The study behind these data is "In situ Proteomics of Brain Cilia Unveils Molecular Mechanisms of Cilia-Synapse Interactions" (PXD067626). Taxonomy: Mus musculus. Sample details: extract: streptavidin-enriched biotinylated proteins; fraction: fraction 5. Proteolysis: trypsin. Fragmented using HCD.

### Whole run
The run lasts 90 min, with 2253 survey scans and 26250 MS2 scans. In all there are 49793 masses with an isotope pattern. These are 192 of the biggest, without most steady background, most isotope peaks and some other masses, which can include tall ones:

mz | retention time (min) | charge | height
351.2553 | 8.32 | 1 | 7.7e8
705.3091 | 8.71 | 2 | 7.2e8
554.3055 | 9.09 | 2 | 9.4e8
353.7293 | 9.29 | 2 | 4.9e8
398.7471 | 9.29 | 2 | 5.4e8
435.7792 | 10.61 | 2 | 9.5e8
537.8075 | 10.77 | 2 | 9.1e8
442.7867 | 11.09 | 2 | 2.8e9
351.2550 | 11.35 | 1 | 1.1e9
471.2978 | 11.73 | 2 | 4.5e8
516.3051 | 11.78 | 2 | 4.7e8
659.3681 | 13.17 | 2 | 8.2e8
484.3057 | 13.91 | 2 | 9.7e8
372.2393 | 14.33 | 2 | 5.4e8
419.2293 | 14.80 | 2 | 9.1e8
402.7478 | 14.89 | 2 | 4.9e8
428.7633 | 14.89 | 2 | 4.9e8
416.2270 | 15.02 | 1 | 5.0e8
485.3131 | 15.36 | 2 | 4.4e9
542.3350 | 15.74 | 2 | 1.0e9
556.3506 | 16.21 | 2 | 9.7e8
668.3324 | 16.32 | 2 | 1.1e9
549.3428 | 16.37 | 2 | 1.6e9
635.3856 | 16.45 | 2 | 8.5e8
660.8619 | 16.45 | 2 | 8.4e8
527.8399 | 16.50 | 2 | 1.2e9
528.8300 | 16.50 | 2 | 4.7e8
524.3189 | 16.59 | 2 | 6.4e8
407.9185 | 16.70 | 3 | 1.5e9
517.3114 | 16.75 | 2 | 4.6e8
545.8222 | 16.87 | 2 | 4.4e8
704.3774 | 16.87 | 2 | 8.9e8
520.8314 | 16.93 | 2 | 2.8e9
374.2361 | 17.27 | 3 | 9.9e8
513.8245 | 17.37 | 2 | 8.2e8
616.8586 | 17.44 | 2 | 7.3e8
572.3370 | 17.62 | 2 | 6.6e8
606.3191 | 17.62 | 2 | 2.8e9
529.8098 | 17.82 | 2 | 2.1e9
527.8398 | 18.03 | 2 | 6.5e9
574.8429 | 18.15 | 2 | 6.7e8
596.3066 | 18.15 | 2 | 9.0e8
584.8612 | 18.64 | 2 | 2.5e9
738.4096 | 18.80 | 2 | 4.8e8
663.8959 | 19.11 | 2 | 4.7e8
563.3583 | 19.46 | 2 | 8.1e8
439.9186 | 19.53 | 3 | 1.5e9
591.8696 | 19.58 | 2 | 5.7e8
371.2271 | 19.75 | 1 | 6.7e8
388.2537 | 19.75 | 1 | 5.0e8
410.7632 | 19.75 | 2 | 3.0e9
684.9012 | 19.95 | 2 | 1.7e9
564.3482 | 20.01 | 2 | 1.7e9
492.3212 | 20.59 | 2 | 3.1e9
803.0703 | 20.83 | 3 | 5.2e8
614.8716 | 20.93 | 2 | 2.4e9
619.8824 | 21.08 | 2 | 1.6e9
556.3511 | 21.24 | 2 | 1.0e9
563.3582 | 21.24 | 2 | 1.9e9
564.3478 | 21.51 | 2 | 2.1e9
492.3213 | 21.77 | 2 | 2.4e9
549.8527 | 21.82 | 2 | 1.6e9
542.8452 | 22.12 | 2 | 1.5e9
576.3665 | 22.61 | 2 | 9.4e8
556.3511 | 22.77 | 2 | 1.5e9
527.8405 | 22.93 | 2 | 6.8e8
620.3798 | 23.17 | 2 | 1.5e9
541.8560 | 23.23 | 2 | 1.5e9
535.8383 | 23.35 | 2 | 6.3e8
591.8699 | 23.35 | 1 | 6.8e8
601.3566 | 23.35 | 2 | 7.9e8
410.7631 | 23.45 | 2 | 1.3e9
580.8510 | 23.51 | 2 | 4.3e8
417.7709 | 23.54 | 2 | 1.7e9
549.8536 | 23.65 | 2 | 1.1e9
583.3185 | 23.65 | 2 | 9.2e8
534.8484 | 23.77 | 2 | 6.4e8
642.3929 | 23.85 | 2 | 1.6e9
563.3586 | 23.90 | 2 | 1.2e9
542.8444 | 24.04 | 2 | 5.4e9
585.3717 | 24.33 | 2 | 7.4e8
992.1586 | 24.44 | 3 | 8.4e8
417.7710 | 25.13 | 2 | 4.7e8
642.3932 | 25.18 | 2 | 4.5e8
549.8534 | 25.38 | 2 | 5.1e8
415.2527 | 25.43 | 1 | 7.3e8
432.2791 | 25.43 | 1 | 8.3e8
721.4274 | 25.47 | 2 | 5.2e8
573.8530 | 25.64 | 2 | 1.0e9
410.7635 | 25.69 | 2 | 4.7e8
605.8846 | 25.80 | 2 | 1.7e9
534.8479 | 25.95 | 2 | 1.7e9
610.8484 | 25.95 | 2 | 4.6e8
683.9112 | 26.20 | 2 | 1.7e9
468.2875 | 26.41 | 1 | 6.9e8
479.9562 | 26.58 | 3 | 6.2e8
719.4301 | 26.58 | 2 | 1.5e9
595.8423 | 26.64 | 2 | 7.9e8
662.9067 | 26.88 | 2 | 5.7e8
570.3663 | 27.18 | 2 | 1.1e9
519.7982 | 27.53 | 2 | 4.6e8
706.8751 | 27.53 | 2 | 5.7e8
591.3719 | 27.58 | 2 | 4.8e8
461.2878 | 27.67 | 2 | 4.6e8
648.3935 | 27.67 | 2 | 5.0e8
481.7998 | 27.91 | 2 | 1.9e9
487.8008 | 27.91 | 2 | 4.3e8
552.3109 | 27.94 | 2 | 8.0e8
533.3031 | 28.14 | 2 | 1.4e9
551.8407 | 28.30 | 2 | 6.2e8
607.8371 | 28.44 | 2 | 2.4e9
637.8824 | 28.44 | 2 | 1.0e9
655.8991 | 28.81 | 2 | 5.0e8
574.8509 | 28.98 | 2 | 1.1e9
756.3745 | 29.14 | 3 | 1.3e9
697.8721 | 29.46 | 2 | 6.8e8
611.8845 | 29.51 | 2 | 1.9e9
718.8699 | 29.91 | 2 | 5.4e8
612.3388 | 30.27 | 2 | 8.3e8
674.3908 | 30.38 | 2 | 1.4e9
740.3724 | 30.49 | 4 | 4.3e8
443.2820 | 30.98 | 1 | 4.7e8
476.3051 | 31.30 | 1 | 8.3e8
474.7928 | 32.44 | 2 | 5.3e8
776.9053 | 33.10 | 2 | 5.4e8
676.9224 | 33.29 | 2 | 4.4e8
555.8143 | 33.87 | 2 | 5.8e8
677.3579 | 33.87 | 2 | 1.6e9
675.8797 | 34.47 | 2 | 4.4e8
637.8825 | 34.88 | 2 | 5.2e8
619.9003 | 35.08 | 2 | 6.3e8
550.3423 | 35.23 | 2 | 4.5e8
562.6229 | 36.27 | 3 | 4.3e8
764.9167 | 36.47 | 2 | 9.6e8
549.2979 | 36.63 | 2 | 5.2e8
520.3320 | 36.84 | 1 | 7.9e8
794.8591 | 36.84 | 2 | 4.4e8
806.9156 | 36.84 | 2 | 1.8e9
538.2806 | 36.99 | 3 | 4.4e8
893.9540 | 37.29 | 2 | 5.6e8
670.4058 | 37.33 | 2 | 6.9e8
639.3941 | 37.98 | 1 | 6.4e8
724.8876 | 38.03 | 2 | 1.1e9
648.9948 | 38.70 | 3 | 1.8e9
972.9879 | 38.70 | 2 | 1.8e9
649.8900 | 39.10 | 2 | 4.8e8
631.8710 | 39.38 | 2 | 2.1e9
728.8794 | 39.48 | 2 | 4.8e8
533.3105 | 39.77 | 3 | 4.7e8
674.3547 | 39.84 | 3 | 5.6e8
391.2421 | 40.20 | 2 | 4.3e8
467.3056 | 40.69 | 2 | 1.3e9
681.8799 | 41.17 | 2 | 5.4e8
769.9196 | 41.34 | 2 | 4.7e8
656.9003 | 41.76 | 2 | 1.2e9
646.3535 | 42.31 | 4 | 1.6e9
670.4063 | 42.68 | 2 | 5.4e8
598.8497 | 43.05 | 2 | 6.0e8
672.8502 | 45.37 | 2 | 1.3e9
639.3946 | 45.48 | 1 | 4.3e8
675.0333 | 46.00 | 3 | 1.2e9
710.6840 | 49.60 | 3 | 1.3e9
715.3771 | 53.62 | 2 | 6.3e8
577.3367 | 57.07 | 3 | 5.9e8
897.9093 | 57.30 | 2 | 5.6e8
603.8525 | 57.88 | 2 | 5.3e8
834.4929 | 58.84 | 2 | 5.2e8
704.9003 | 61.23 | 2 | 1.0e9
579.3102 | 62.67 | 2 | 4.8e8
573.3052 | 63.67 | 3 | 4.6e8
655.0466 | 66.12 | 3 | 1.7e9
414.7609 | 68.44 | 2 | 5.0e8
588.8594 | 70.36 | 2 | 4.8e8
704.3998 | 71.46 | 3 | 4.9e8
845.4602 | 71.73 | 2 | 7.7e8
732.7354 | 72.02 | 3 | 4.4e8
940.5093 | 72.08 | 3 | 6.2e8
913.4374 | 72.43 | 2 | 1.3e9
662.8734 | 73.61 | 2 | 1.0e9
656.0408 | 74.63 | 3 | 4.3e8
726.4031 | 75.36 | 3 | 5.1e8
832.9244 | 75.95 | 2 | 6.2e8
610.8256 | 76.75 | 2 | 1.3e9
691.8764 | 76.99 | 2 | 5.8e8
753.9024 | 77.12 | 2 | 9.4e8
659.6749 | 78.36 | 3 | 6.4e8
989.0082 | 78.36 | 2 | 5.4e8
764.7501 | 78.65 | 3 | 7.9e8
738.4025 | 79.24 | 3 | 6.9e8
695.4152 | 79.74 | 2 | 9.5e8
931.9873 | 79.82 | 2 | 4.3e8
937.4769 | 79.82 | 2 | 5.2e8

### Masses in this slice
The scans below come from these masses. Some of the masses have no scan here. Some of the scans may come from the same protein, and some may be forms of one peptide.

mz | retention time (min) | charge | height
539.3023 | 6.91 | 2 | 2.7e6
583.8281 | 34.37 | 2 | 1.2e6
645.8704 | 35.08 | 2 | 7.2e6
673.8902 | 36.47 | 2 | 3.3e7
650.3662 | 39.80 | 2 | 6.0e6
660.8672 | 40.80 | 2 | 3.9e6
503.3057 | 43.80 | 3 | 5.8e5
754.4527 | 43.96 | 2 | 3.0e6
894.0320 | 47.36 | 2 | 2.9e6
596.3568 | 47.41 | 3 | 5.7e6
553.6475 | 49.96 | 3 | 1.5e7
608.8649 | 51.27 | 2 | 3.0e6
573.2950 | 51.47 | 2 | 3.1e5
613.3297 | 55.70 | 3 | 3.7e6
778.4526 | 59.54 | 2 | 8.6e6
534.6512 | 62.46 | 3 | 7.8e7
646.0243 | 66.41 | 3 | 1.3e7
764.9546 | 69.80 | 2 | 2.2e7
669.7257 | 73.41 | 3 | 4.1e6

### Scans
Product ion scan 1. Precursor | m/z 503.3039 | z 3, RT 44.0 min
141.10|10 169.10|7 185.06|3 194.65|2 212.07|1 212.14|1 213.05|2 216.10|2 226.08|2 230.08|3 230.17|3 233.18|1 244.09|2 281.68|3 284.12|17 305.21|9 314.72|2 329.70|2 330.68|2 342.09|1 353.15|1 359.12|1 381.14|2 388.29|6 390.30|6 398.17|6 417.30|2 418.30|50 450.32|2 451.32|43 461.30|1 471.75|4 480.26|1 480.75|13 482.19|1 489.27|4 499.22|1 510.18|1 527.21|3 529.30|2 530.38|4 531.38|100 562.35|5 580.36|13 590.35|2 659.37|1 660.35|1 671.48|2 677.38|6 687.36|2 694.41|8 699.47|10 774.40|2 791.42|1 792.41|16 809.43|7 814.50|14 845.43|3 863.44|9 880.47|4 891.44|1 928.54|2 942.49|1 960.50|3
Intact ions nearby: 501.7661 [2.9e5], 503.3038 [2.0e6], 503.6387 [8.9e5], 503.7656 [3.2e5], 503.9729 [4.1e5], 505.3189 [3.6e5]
Best hit: (+304.21)-LIPADNEK(+304.21), 99%
Protein: Dihydrolipoyllysine-residue acetyltransferase component of pyruvate dehydrogenase complex, mitochondrial (Dlat, Q8BMF4)
Fragment annotation:
451.32	y1
580.36	y2
694.41	y3
809.43	y4
880.47	y5
489.27	y6++
418.30	b1
531.38	b2
699.47	b4
814.50	b5
928.54	b6
562.35	y2-H2O
281.68	y2-H2O++
677.38	y3-NH3
791.42	y4-H2O
792.41	y4-NH3
863.44	y5-NH3
960.50	y6-NH3
480.26	y6-H2O++
480.75	y6-NH3++
390.30	a1
671.48	a4
141.10	internal-PA-CO
169.10	internal-PA
216.10	internal-NE-CO
226.08	internal-NE-H2O
230.08	internal-DN
244.09	internal-NE
284.12	internal-PAD
359.12	internal-DNE
398.17	internal-PADN
527.21	internal-PADNE
305.21	tag ion

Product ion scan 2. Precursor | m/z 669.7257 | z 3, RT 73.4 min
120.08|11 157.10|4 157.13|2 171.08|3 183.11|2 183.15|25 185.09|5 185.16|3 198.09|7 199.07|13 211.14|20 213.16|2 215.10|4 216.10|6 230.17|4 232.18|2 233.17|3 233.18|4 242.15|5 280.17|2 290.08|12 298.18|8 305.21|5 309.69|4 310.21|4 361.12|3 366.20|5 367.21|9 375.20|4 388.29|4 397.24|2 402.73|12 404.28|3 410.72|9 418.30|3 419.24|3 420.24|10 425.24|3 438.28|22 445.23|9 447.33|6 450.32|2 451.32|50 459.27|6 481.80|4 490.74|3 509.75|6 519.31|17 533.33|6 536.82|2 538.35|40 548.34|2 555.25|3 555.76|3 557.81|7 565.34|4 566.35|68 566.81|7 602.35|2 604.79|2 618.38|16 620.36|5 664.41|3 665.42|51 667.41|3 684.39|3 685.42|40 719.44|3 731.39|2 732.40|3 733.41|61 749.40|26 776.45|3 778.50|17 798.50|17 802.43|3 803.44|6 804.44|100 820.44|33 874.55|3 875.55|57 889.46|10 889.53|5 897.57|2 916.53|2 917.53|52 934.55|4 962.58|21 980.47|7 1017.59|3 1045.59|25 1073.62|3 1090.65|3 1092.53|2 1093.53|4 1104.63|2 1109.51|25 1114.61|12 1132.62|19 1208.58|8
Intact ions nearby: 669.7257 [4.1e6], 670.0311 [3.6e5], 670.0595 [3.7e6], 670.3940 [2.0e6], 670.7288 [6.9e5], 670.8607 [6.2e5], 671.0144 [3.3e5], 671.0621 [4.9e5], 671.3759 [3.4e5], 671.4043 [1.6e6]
Best hit: (+304.21)-DVVDALQSPLVDK(+304.21), 99%
Protein: Acyl-coenzyme A thioesterase 1 (Acot1, O55137)
Fragment annotation:
451.32	y1
566.35	y2
665.42	y3
778.50	y4
875.55	y5
438.28	y5++
962.58	y6
481.80	y6++
1090.65	y7
420.24	b1
519.31	b2
618.38	b3
733.41	b4
804.44	b5
917.53	b6
1045.59	b7
1132.62	b8
548.34	y2-H2O
1073.62	y7-NH3
536.82	y7-H2O++
1114.61	b8-H2O
776.45	a5
889.53	a6
1017.59	a7
1104.63	a8
157.10	internal-SP-CO
183.15	internal-PL-CO
185.09	internal-SP
185.16	internal-LV-CO
198.09	internal-QS-H2O
211.14	internal-PL
213.16	internal-LV
215.10	internal-VD
216.10	internal-QS
242.15	internal-LQ
280.17	internal-SPL-H2O
298.18	internal-SPL
310.21	internal-PLV
397.24	internal-SPLV
425.24	internal-PLVD
305.21	tag ion

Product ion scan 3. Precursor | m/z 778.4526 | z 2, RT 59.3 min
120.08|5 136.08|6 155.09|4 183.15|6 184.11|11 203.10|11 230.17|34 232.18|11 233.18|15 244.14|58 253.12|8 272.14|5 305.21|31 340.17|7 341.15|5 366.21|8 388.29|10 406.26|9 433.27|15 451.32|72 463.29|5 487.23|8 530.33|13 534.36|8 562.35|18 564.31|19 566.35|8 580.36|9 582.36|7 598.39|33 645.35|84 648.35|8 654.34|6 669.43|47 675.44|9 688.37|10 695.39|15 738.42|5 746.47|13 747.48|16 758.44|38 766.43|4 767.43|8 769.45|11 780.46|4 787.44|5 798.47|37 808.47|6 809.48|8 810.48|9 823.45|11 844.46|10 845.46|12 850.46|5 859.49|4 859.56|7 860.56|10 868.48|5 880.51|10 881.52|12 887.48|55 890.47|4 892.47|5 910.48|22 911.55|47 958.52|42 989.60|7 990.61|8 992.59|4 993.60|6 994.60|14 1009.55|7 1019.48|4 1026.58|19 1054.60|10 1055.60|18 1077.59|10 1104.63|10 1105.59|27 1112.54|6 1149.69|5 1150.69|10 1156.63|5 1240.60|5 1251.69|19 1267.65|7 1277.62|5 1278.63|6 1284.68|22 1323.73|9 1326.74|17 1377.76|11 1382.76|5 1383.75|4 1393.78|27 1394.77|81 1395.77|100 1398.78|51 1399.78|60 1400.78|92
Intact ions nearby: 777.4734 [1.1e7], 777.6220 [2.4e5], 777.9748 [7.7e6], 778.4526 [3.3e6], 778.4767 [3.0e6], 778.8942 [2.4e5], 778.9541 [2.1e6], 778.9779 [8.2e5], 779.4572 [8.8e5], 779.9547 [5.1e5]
Best hit: (+304.21)-PQDIEAFK(+304.21), 99%
Protein: Dihydrolipoyllysine-residue acetyltransferase component of pyruvate dehydrogenase complex, mitochondrial (Dlat, Q8BMF4)
Fragment annotation:
451.32	y1
598.39	y2
669.43	y3
798.47	y4
911.55	y5
1026.58	y6
530.33	b2
645.35	b3
758.44	b4
887.48	b5
958.52	b6
1105.59	b7
780.46	y4-H2O
1009.55	y6-NH3
859.49	a5
1077.59	a7
769.45	precursor-H2O++
120.08	imm. F
305.21	tag ion

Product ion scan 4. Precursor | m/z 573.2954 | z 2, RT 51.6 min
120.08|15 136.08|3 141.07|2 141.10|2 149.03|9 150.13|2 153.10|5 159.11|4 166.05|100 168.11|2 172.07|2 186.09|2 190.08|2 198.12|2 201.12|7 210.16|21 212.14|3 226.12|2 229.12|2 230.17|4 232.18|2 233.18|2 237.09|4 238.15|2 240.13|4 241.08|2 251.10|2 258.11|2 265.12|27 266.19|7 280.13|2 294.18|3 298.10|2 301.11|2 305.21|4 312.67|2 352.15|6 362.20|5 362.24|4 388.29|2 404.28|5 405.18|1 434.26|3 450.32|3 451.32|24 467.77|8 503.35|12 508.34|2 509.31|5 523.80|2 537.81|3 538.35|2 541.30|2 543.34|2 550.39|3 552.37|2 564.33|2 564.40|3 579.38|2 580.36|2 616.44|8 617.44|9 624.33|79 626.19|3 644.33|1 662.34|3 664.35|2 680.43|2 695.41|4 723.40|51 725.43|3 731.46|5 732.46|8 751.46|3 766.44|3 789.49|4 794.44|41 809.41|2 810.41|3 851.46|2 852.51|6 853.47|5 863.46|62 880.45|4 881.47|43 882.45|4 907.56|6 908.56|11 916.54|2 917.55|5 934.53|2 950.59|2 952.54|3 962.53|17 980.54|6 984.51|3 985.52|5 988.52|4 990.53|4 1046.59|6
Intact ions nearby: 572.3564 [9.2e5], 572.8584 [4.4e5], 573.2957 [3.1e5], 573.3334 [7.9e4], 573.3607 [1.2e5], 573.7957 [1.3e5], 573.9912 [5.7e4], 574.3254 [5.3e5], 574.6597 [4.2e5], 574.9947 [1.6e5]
Best hit: (+304.21)-GFDVASVM(+15.99), 99%
Protein: Dihydrolipoyllysine-residue acetyltransferase component of pyruvate dehydrogenase complex, mitochondrial (Dlat, Q8BMF4)
Fragment annotation:
166.05	y1
265.12	y2
352.15	y3
362.24	b1
509.31	b2
624.33	b3
723.40	b4
794.44	b5
881.47	b6
980.54	b7
201.12	y2-CH4SO
405.18	y4-H2O
863.46	b6-H2O
962.53	b7-H2O
695.41	a4
766.44	a5
853.47	a6
952.54	a7
541.30	precursor-CH4SO++
120.08	imm. F
305.21	tag ion

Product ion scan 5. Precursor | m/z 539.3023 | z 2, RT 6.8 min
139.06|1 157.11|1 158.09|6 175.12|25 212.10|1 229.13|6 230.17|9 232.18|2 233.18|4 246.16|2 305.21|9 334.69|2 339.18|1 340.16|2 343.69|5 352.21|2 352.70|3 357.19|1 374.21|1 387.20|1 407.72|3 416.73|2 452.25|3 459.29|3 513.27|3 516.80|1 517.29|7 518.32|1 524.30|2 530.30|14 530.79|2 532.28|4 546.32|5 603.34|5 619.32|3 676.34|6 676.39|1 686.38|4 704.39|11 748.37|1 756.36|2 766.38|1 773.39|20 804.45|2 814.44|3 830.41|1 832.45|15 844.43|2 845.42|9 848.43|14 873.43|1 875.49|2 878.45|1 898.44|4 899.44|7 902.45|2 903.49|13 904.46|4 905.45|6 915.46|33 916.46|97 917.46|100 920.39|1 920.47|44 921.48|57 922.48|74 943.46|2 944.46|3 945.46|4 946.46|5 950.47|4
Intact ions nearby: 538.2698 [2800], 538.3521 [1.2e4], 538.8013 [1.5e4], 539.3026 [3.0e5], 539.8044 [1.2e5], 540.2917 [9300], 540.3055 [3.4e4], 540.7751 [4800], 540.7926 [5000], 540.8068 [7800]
Best hit: (+304.21)-PGSGTQAR, 99%
Protein: Dihydropyrimidinase-related protein 4 (Dpysl4, O35098)
Fragment annotation:
175.12	y1
246.16	y2
374.21	y3
532.28	y5
619.32	y6
676.34	y7
459.29	b2
546.32	b3
603.34	b4
704.39	b5
832.45	b6
903.49	b7
157.11	y1-H2O
158.09	y1-NH3
229.13	y2-NH3
357.19	y3-NH3
686.38	b5-H2O
814.44	b6-H2O
518.32	a3
804.45	a6
875.49	a7
530.30	precursor-H2O++
530.79	precursor-NH3++
305.21	tag ion

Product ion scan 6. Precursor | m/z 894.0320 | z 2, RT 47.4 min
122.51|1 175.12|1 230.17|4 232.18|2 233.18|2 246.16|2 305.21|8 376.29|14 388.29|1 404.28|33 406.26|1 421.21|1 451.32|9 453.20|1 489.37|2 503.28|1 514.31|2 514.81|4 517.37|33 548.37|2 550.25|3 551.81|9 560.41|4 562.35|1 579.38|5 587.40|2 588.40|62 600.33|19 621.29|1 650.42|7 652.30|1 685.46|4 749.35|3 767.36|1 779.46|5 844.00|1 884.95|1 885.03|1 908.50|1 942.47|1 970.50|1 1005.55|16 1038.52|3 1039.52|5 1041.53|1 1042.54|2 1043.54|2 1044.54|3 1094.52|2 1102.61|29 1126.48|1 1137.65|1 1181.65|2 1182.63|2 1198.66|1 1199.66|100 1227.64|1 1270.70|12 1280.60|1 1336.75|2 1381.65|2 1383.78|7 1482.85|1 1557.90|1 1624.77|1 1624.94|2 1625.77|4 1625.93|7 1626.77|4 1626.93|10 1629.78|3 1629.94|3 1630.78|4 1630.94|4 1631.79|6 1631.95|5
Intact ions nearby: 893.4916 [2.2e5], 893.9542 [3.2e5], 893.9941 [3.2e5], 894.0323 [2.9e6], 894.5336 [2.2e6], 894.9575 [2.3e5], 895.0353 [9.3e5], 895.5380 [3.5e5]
Best hit: (+304.21)-VLAPPPEEAQK(+304.21), 99%
Protein: Nuclear receptor-binding protein 2 (Nrbp2, Q91V36)
Fragment annotation:
451.32	y1
579.38	y2
650.42	y3
779.46	y4
908.50	y5
1005.55	y6
503.28	y6++
1102.61	y7
551.81	y7++
1199.66	y8
600.33	y8++
1270.70	y9
1383.78	y10
404.28	b1
517.37	b2
588.40	b3
685.46	b4
1137.65	b8
1336.75	b10
562.35	y2-NH3
1181.65	y8-H2O
1182.63	y8-NH3
376.29	a1
489.37	a2
560.41	a3
885.03	precursor-H2O++
421.21	internal-PPPE
453.20	internal-PPEE
550.25	internal-PPPEE
621.29	internal-PPPEEA
652.30	internal-PPEEAQ
305.21	tag ion

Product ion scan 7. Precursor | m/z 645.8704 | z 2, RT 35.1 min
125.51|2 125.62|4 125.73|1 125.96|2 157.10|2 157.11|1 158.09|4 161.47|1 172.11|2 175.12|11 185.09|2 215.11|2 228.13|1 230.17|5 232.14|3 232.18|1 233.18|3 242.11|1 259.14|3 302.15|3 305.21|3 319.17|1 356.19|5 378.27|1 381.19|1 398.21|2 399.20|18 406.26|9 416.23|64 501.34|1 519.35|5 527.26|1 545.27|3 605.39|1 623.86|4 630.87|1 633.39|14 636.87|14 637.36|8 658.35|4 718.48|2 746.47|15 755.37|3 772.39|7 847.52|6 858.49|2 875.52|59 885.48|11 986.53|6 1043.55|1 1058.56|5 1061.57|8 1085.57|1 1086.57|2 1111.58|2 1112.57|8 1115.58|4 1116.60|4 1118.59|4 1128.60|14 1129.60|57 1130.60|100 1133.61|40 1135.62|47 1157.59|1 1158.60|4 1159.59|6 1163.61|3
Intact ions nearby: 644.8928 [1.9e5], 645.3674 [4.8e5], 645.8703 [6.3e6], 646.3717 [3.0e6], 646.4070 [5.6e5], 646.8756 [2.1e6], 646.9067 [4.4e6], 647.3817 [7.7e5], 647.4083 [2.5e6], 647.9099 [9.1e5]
Best hit: (+304.21)-TLNLEPSGR, 99%
Protein: Acyl-coenzyme A thioesterase 1 (Acot1, O55137)
Fragment annotation:
175.12	y1
232.14	y2
319.17	y3
416.23	y4
545.27	y5
658.35	y6
772.39	y7
885.48	y8
406.26	b1
519.35	b2
633.39	b3
746.47	b4
875.52	b5
157.11	y1-H2O
158.09	y1-NH3
215.11	y2-NH3
302.15	y3-NH3
398.21	y4-H2O
399.20	y4-NH3
527.26	y5-H2O
755.37	y7-NH3
501.34	b2-H2O
858.49	b5-NH3
378.27	a1
605.39	a3
718.48	a4
847.52	a5
636.87	precursor-H2O++
637.36	precursor-NH3++
157.10	internal-PS-CO
185.09	internal-PS
228.13	internal-LN
242.11	internal-PSG
305.21	tag ion

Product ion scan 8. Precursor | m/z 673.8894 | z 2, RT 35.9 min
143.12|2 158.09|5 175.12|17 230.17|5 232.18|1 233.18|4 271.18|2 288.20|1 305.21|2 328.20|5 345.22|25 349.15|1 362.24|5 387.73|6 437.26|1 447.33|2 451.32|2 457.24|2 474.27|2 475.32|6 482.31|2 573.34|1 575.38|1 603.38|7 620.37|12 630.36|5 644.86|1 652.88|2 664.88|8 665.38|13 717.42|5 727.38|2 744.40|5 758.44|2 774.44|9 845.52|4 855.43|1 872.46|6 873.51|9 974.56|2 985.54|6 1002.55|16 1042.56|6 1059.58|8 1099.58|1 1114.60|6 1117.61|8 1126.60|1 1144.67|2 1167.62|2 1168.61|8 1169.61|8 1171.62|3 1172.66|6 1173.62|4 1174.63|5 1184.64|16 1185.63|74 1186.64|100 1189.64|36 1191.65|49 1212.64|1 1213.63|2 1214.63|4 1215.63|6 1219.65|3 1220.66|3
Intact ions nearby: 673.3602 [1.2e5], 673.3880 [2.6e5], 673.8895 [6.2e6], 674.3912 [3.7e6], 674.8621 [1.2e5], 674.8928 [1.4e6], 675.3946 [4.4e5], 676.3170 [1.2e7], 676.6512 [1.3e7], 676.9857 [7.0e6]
Best hit: (+304.21)-GLQNGVEGLR, 99%
Protein: L-2-hydroxyglutarate dehydrogenase, mitochondrial (L2hgdh, Q91YP0)
Fragment annotation:
175.12	y1
288.20	y2
345.22	y3
474.27	y4
573.34	y5
630.36	y6
744.40	y7
872.46	y8
985.54	y9
362.24	b1
475.32	b2
603.38	b3
717.42	b4
774.44	b5
873.51	b6
1002.55	b7
1059.58	b8
1172.66	b9
158.09	y1-NH3
271.18	y2-NH3
328.20	y3-NH3
457.24	y4-NH3
727.38	y7-NH3
855.43	y8-NH3
447.33	a2
575.38	a3
845.52	a6
974.56	a7
1144.67	a9
664.88	precursor-H2O++
665.38	precursor-NH3++
305.21	tag ion

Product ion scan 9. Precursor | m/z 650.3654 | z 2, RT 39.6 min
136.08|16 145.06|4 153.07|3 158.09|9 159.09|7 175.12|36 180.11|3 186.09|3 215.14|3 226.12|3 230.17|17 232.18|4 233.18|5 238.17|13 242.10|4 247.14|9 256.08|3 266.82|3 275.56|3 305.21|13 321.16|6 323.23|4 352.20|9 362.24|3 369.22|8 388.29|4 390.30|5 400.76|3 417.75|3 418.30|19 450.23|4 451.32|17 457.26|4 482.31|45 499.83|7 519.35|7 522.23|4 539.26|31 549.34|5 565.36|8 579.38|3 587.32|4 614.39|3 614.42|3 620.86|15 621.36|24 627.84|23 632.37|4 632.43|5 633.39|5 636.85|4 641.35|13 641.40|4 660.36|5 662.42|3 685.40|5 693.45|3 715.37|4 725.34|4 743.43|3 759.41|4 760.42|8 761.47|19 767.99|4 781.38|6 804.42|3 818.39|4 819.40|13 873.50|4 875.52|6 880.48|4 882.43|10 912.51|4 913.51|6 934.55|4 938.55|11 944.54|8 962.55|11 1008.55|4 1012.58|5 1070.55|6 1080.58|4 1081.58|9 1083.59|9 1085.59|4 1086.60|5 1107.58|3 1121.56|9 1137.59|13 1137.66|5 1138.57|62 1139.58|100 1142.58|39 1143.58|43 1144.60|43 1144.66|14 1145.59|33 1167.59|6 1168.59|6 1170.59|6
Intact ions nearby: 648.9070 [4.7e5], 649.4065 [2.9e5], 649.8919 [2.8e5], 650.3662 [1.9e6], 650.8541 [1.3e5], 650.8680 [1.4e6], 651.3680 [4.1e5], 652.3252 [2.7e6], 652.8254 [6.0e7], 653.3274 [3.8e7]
Best hit: (+304.21)-LTLEGGSYR, 99%
Protein: Kalirin (Kalrn, A2CG49)
Fragment annotation:
175.12	y1
539.26	y5
781.38	y7
882.43	y8
418.30	b1
519.35	b2
632.43	b3
761.47	b4
875.52	b6
962.55	b7
158.09	y1-NH3
321.16	y2-NH3
522.23	y5-NH3
614.42	b3-H2O
944.54	b7-H2O
390.30	a1
934.55	a7
136.08	imm. Y
305.21	tag ion

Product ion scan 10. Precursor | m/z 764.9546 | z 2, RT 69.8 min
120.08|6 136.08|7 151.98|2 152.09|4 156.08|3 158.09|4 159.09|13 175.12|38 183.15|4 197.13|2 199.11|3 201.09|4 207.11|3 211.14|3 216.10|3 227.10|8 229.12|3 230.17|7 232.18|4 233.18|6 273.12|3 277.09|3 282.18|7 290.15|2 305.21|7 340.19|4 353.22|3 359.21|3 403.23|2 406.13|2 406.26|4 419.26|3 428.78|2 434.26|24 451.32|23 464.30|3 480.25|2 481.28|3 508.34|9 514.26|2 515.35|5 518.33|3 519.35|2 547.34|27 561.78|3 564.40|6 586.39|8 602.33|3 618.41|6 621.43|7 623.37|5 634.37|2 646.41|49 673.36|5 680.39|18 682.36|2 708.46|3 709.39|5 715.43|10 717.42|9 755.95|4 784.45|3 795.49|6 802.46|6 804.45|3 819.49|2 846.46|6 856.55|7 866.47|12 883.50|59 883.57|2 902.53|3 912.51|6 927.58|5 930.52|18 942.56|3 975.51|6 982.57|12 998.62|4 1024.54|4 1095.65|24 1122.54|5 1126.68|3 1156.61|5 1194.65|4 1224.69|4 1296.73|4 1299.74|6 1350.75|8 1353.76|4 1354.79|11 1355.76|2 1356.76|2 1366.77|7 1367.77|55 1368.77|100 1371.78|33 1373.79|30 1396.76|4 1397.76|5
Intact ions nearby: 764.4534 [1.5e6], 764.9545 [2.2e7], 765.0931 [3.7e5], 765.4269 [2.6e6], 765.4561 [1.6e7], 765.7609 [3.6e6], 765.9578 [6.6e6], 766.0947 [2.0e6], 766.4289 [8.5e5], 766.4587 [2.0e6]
Best hit: (+304.21)-ELVPIAAQLDR, 99%
Protein: Short-chain specific acyl-CoA dehydrogenase, mitochondrial (Acads, Q07417)
Fragment annotation:
175.12	y1
290.15	y2
403.23	y3
602.33	y5
673.36	y6
883.50	y8
982.57	y9
1095.65	y10
434.26	b1
547.34	b2
646.41	b3
856.55	b5
927.58	b6
998.62	b7
1126.68	b8
1354.79	b10
158.09	y1-NH3
273.12	y2-NH3
514.26	y4-NH3
866.47	y8-NH3
406.26	a1
519.35	a2
618.41	a3
755.95	precursor-H2O++
282.18	internal-PIA
353.22	internal-PIAA
481.28	internal-PIAAQ
305.21	tag ion

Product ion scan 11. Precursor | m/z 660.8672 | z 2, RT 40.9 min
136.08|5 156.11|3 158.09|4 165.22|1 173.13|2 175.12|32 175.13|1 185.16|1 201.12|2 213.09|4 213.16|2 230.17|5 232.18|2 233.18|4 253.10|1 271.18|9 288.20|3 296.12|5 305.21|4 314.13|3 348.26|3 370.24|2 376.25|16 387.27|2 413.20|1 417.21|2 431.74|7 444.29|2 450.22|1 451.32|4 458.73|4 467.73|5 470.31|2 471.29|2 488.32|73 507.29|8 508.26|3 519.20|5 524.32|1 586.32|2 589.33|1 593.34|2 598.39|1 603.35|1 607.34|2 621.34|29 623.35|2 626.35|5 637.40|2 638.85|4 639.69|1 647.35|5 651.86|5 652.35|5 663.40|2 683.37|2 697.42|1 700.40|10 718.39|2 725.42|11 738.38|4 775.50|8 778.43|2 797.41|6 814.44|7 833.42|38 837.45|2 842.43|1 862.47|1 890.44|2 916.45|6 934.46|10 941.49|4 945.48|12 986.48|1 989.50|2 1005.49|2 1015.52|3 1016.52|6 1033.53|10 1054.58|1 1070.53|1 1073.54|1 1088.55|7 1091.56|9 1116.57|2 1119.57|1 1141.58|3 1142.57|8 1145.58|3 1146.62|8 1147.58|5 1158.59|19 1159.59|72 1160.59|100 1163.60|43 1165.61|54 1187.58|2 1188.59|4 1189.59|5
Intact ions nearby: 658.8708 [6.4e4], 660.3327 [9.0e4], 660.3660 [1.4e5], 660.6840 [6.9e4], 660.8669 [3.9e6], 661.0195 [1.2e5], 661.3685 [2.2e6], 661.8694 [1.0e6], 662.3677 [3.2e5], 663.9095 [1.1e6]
Best hit: (+304.21)-AMNPDTVLR, 99%
Protein: 3'(2'),5'-bisphosphate nucleotidase 1 (Bpnt1, Q9Z0S1)
Fragment annotation:
175.12	y1
288.20	y2
387.27	y3
488.32	y4
603.35	y5
700.40	y6
814.44	y7
945.48	y8
376.25	b1
507.29	b2
621.34	b3
718.39	b4
833.42	b5
934.46	b6
1033.53	b7
1146.62	b8
158.09	y1-NH3
271.18	y2-NH3
370.24	y3-NH3
470.31	y4-H2O
471.29	y4-NH3
586.32	y5-NH3
683.37	y6-NH3
797.41	y7-NH3
916.45	b6-H2O
1015.52	b7-H2O
348.26	a1
593.34	a3
651.86	precursor-H2O++
652.35	precursor-NH3++
296.12	internal-PDT-H2O
314.13	internal-PDT
413.20	internal-PDTV
305.21	tag ion

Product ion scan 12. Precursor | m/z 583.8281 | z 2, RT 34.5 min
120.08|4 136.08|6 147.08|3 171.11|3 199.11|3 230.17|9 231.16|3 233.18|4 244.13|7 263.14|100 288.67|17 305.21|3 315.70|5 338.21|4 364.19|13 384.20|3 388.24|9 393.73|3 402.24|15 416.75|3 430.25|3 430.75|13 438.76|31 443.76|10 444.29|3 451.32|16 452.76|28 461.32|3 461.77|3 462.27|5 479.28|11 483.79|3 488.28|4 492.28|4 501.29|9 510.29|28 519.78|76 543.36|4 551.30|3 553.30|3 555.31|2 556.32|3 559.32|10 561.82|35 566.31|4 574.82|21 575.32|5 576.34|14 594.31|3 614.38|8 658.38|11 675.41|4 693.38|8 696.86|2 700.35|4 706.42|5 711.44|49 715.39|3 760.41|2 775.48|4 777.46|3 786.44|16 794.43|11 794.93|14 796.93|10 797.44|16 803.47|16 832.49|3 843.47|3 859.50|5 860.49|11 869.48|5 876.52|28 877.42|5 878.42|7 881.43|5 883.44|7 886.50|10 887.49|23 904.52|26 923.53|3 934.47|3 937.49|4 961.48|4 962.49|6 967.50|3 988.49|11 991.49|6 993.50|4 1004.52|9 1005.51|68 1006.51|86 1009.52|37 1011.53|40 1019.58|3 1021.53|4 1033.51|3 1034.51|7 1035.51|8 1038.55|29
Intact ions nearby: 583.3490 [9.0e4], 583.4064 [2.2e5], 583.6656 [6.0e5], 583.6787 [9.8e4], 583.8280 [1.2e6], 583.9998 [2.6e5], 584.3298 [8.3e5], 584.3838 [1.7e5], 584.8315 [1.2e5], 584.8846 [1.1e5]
Best hit: (+304.21)-RDVQTPF, 98%
Protein: Acyl-coenzyme A thioesterase 1 (Acot1, O55137) (or a close relative)
Fragment annotation:
263.14	y2
364.19	y3
461.32	b1
576.34	b2
675.41	b3
803.47	b4
402.24	b4++
904.52	b5
452.76	b5++
501.29	b6++
559.32	b2-NH3
658.38	b3-NH3
786.44	b4-NH3
393.73	b4-NH3++
886.50	b5-H2O
887.49	b5-NH3
443.76	b5-H2O++
492.28	b6-H2O++
775.48	a4
876.52	a5
574.82	precursor-H2O++
575.32	precursor-NH3++
120.08	imm. F
305.21	tag ion

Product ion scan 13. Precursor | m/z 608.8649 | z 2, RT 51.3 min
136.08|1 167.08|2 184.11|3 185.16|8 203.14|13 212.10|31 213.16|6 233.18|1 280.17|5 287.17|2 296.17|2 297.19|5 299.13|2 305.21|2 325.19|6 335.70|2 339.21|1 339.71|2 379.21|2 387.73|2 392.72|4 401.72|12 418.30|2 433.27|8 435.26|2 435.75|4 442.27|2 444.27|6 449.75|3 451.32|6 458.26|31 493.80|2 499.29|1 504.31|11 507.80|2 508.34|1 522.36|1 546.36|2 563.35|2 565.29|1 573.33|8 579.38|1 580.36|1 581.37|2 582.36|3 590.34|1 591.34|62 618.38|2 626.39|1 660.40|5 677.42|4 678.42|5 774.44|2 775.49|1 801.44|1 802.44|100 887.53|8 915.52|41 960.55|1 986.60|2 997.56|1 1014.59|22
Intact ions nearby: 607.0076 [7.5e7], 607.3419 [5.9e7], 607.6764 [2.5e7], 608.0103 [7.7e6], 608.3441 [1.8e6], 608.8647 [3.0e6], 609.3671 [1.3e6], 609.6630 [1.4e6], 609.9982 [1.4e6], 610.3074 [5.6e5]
Best hit: (+304.21)-QASPNIVIA, 99%
Protein: Ras-related protein Rab-5C (Rab5c, P35278) (or a close relative)
Fragment annotation:
203.14	y2
433.27	b1
504.31	b2
591.34	b3
802.44	b5
915.52	b6
1014.59	b7
573.33	b3-H2O
997.56	b7-NH3
563.35	a3
774.44	a5
887.53	a6
986.60	a7
184.11	internal-PN-CO
185.16	internal-IV-CO
212.10	internal-PN
213.16	internal-IV
299.13	internal-SPN
325.19	internal-PNI
305.21	tag ion

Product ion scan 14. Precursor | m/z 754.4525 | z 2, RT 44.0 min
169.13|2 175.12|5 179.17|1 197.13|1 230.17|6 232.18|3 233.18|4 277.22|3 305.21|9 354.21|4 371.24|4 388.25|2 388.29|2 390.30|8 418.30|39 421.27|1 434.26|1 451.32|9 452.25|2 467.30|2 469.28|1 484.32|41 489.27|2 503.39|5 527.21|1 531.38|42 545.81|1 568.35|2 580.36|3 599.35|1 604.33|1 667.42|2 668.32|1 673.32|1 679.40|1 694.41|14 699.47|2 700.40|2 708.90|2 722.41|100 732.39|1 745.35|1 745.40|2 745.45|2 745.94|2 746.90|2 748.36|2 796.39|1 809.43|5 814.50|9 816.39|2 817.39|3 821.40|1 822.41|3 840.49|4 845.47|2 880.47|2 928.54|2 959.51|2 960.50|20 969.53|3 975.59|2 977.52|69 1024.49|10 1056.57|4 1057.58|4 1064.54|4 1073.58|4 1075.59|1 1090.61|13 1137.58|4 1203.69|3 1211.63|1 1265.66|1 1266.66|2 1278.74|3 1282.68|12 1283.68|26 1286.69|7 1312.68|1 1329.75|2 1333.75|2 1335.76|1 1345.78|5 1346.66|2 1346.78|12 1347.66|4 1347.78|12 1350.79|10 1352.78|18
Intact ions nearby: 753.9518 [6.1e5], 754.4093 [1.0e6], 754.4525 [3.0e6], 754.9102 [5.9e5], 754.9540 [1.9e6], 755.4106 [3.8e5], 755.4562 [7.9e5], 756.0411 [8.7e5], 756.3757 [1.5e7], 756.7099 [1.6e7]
Same neutral mass as scan 1, in a different charge state and at about the same time. The peaks in common include that scan's b5, b6, y1, y2, y3, y4, y5 and y6++.
Best hit: (+304.21)-LIPADNEK(+304.21), 99%
Protein: Dihydrolipoyllysine-residue acetyltransferase component of pyruvate dehydrogenase complex, mitochondrial (Dlat, Q8BMF4)
Fragment annotation:
451.32	y1
580.36	y2
694.41	y3
809.43	y4
880.47	y5
977.52	y6
489.27	y6++
1090.61	y7
545.81	y7++
418.30	b1
531.38	b2
699.47	b4
814.50	b5
928.54	b6
1057.58	b7
959.51	y6-H2O
960.50	y6-NH3
1073.58	y7-NH3
390.30	a1
503.39	a2
745.45	precursor-H2O++
745.94	precursor-NH3++
527.21	internal-PADNE
305.21	tag ion

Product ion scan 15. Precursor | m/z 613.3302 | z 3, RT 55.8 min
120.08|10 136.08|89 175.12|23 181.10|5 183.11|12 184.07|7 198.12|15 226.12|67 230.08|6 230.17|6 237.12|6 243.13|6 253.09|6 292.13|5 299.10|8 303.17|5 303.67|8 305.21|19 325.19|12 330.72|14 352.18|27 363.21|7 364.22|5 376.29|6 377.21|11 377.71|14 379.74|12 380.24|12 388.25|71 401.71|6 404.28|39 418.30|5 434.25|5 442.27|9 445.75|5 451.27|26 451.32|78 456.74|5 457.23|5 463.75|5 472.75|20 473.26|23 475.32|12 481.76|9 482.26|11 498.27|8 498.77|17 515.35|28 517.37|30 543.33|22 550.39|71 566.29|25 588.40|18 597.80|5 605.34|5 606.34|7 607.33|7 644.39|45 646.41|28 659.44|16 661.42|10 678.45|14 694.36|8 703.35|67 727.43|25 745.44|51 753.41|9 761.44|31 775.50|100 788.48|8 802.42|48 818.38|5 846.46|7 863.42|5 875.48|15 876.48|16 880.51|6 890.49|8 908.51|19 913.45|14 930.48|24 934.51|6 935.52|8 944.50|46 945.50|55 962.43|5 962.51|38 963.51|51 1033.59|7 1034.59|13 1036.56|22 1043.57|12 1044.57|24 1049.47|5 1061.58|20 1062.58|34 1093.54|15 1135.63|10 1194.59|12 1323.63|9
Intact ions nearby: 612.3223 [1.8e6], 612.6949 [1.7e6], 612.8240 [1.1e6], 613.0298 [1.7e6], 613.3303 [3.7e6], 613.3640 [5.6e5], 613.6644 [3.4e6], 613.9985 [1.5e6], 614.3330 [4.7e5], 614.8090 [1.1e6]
Best hit: (+304.21)-PIETYQVHDYLR, 99%
Protein: Serine/threonine-protein phosphatase 2A 55 kDa regulatory subunit B gamma isoform (Ppp2r2c, Q8BG02) (or a close relative)
Fragment annotation:
175.12	y1
451.27	y3
566.29	y4
703.35	y5
352.18	y5++
802.42	y6
401.71	y6++
930.48	y7
1093.54	y8
1194.59	y9
597.80	y9++
1323.63	y10
515.35	b2
644.39	b3
745.44	b4
908.51	b5
1036.56	b6
1135.63	b7
694.36	b9++
913.45	y7-NH3
456.74	y7-H2O++
457.23	y7-NH3++
727.43	b4-H2O
890.49	b5-H2O
880.51	a5
607.33	precursor-H2O+++
136.08	imm. Y
305.21	tag ion

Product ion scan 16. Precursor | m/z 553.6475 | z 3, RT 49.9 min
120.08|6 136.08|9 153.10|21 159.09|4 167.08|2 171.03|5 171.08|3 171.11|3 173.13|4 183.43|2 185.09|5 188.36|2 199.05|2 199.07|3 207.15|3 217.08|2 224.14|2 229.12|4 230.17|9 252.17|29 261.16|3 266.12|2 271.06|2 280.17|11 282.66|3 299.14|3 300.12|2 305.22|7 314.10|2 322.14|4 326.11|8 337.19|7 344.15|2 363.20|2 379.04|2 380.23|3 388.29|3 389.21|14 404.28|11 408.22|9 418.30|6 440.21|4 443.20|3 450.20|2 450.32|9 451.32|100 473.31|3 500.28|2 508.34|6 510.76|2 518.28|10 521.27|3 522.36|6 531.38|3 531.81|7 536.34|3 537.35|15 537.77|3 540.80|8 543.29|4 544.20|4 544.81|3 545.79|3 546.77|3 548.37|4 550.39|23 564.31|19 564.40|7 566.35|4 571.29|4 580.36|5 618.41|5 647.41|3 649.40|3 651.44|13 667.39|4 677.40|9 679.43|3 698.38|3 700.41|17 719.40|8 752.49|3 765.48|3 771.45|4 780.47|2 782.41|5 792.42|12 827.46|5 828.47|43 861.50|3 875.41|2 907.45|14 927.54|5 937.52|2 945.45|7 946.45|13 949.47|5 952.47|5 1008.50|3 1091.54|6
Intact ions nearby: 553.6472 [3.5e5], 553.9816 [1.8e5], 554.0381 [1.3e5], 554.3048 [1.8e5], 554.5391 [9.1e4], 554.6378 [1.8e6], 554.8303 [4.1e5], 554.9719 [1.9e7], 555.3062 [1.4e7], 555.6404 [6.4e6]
Best hit: (+304.21)-VC(+57.02)LDDTTVK(+304.21), 99%
Protein: Ras-related protein Rab-5C (Rab5c, P35278) (or a close relative)
Fragment annotation:
451.32	y1
550.39	y2
651.44	y3
752.49	y4
404.28	b1
564.31	b2
677.40	b3
792.42	b4
907.45	b5
1008.50	b6
1091.54	b7-H2O
649.40	a3
344.15	internal-LDD
305.22	tag ion

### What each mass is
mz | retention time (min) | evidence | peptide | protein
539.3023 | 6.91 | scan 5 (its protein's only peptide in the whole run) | (+304.21)-PGSGTQAR | Dpysl4 (rests on one peptide)
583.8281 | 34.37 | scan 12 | (+304.21)-RDVQTPF | Acot1 (or a close relative)
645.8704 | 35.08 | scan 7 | (+304.21)-TLNLEPSGR | Acot1
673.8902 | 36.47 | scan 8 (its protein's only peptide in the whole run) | (+304.21)-GLQNGVEGLR | L2hgdh (rests on one peptide)
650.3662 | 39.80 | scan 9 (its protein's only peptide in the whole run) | (+304.21)-LTLEGGSYR | Kalrn (rests on one peptide)
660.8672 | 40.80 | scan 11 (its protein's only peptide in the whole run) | (+304.21)-AMNPDTVLR | Bpnt1 (rests on one peptide)
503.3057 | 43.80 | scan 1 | (+304.21)-LIPADNEK(+304.21) | Dlat
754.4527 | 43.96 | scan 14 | (+304.21)-LIPADNEK(+304.21) | Dlat
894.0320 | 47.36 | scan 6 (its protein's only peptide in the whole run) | (+304.21)-VLAPPPEEAQK(+304.21) | Nrbp2 (rests on one peptide)
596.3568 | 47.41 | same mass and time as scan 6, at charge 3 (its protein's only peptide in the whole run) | (+304.21)-VLAPPPEEAQK(+304.21) | Nrbp2 (rests on one peptide)
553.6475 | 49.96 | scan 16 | (+304.21)-VC(+57.02)LDDTTVK(+304.21) | Rab5c (or a close relative)
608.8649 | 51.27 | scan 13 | (+304.21)-QASPNIVIA | Rab5c (or a close relative)
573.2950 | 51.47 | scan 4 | (+304.21)-GFDVASVM(+15.99) | Dlat
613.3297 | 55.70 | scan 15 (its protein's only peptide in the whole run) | (+304.21)-PIETYQVHDYLR | Ppp2r2c (or a close relative) (rests on one peptide)
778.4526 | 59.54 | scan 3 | (+304.21)-PQDIEAFK(+304.21) | Dlat
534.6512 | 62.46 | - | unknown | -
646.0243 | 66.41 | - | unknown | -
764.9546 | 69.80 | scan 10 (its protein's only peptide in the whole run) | (+304.21)-ELVPIAAQLDR | Acads (rests on one peptide)
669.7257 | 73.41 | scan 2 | (+304.21)-DVVDALQSPLVDK(+304.21) | Acot1

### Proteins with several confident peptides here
- Scans 1, 3, 4 and 14: 3 peptides of Dihydrolipoyllysine-residue acetyltransferase component of pyruvate dehydrogenase complex, mitochondrial (Dlat, Q8BMF4). These scans cover residues 169-176 and 592-607 of its 642 residues.
- Scans 2, 7 and 12: 3 peptides of Acyl-coenzyme A thioesterase 1 (Acot1, O55137). These scans cover residues 4-12, 96-102 and 291-303 of its 419 residues. 1 of the peptides could also come from a close relative.
- Scans 13 and 16: 2 peptides of Ras-related protein Rab-5C (Rab5c, P35278). These scans cover residues 63-71 and 122-130 of its 216 residues. Each could also come from a close relative.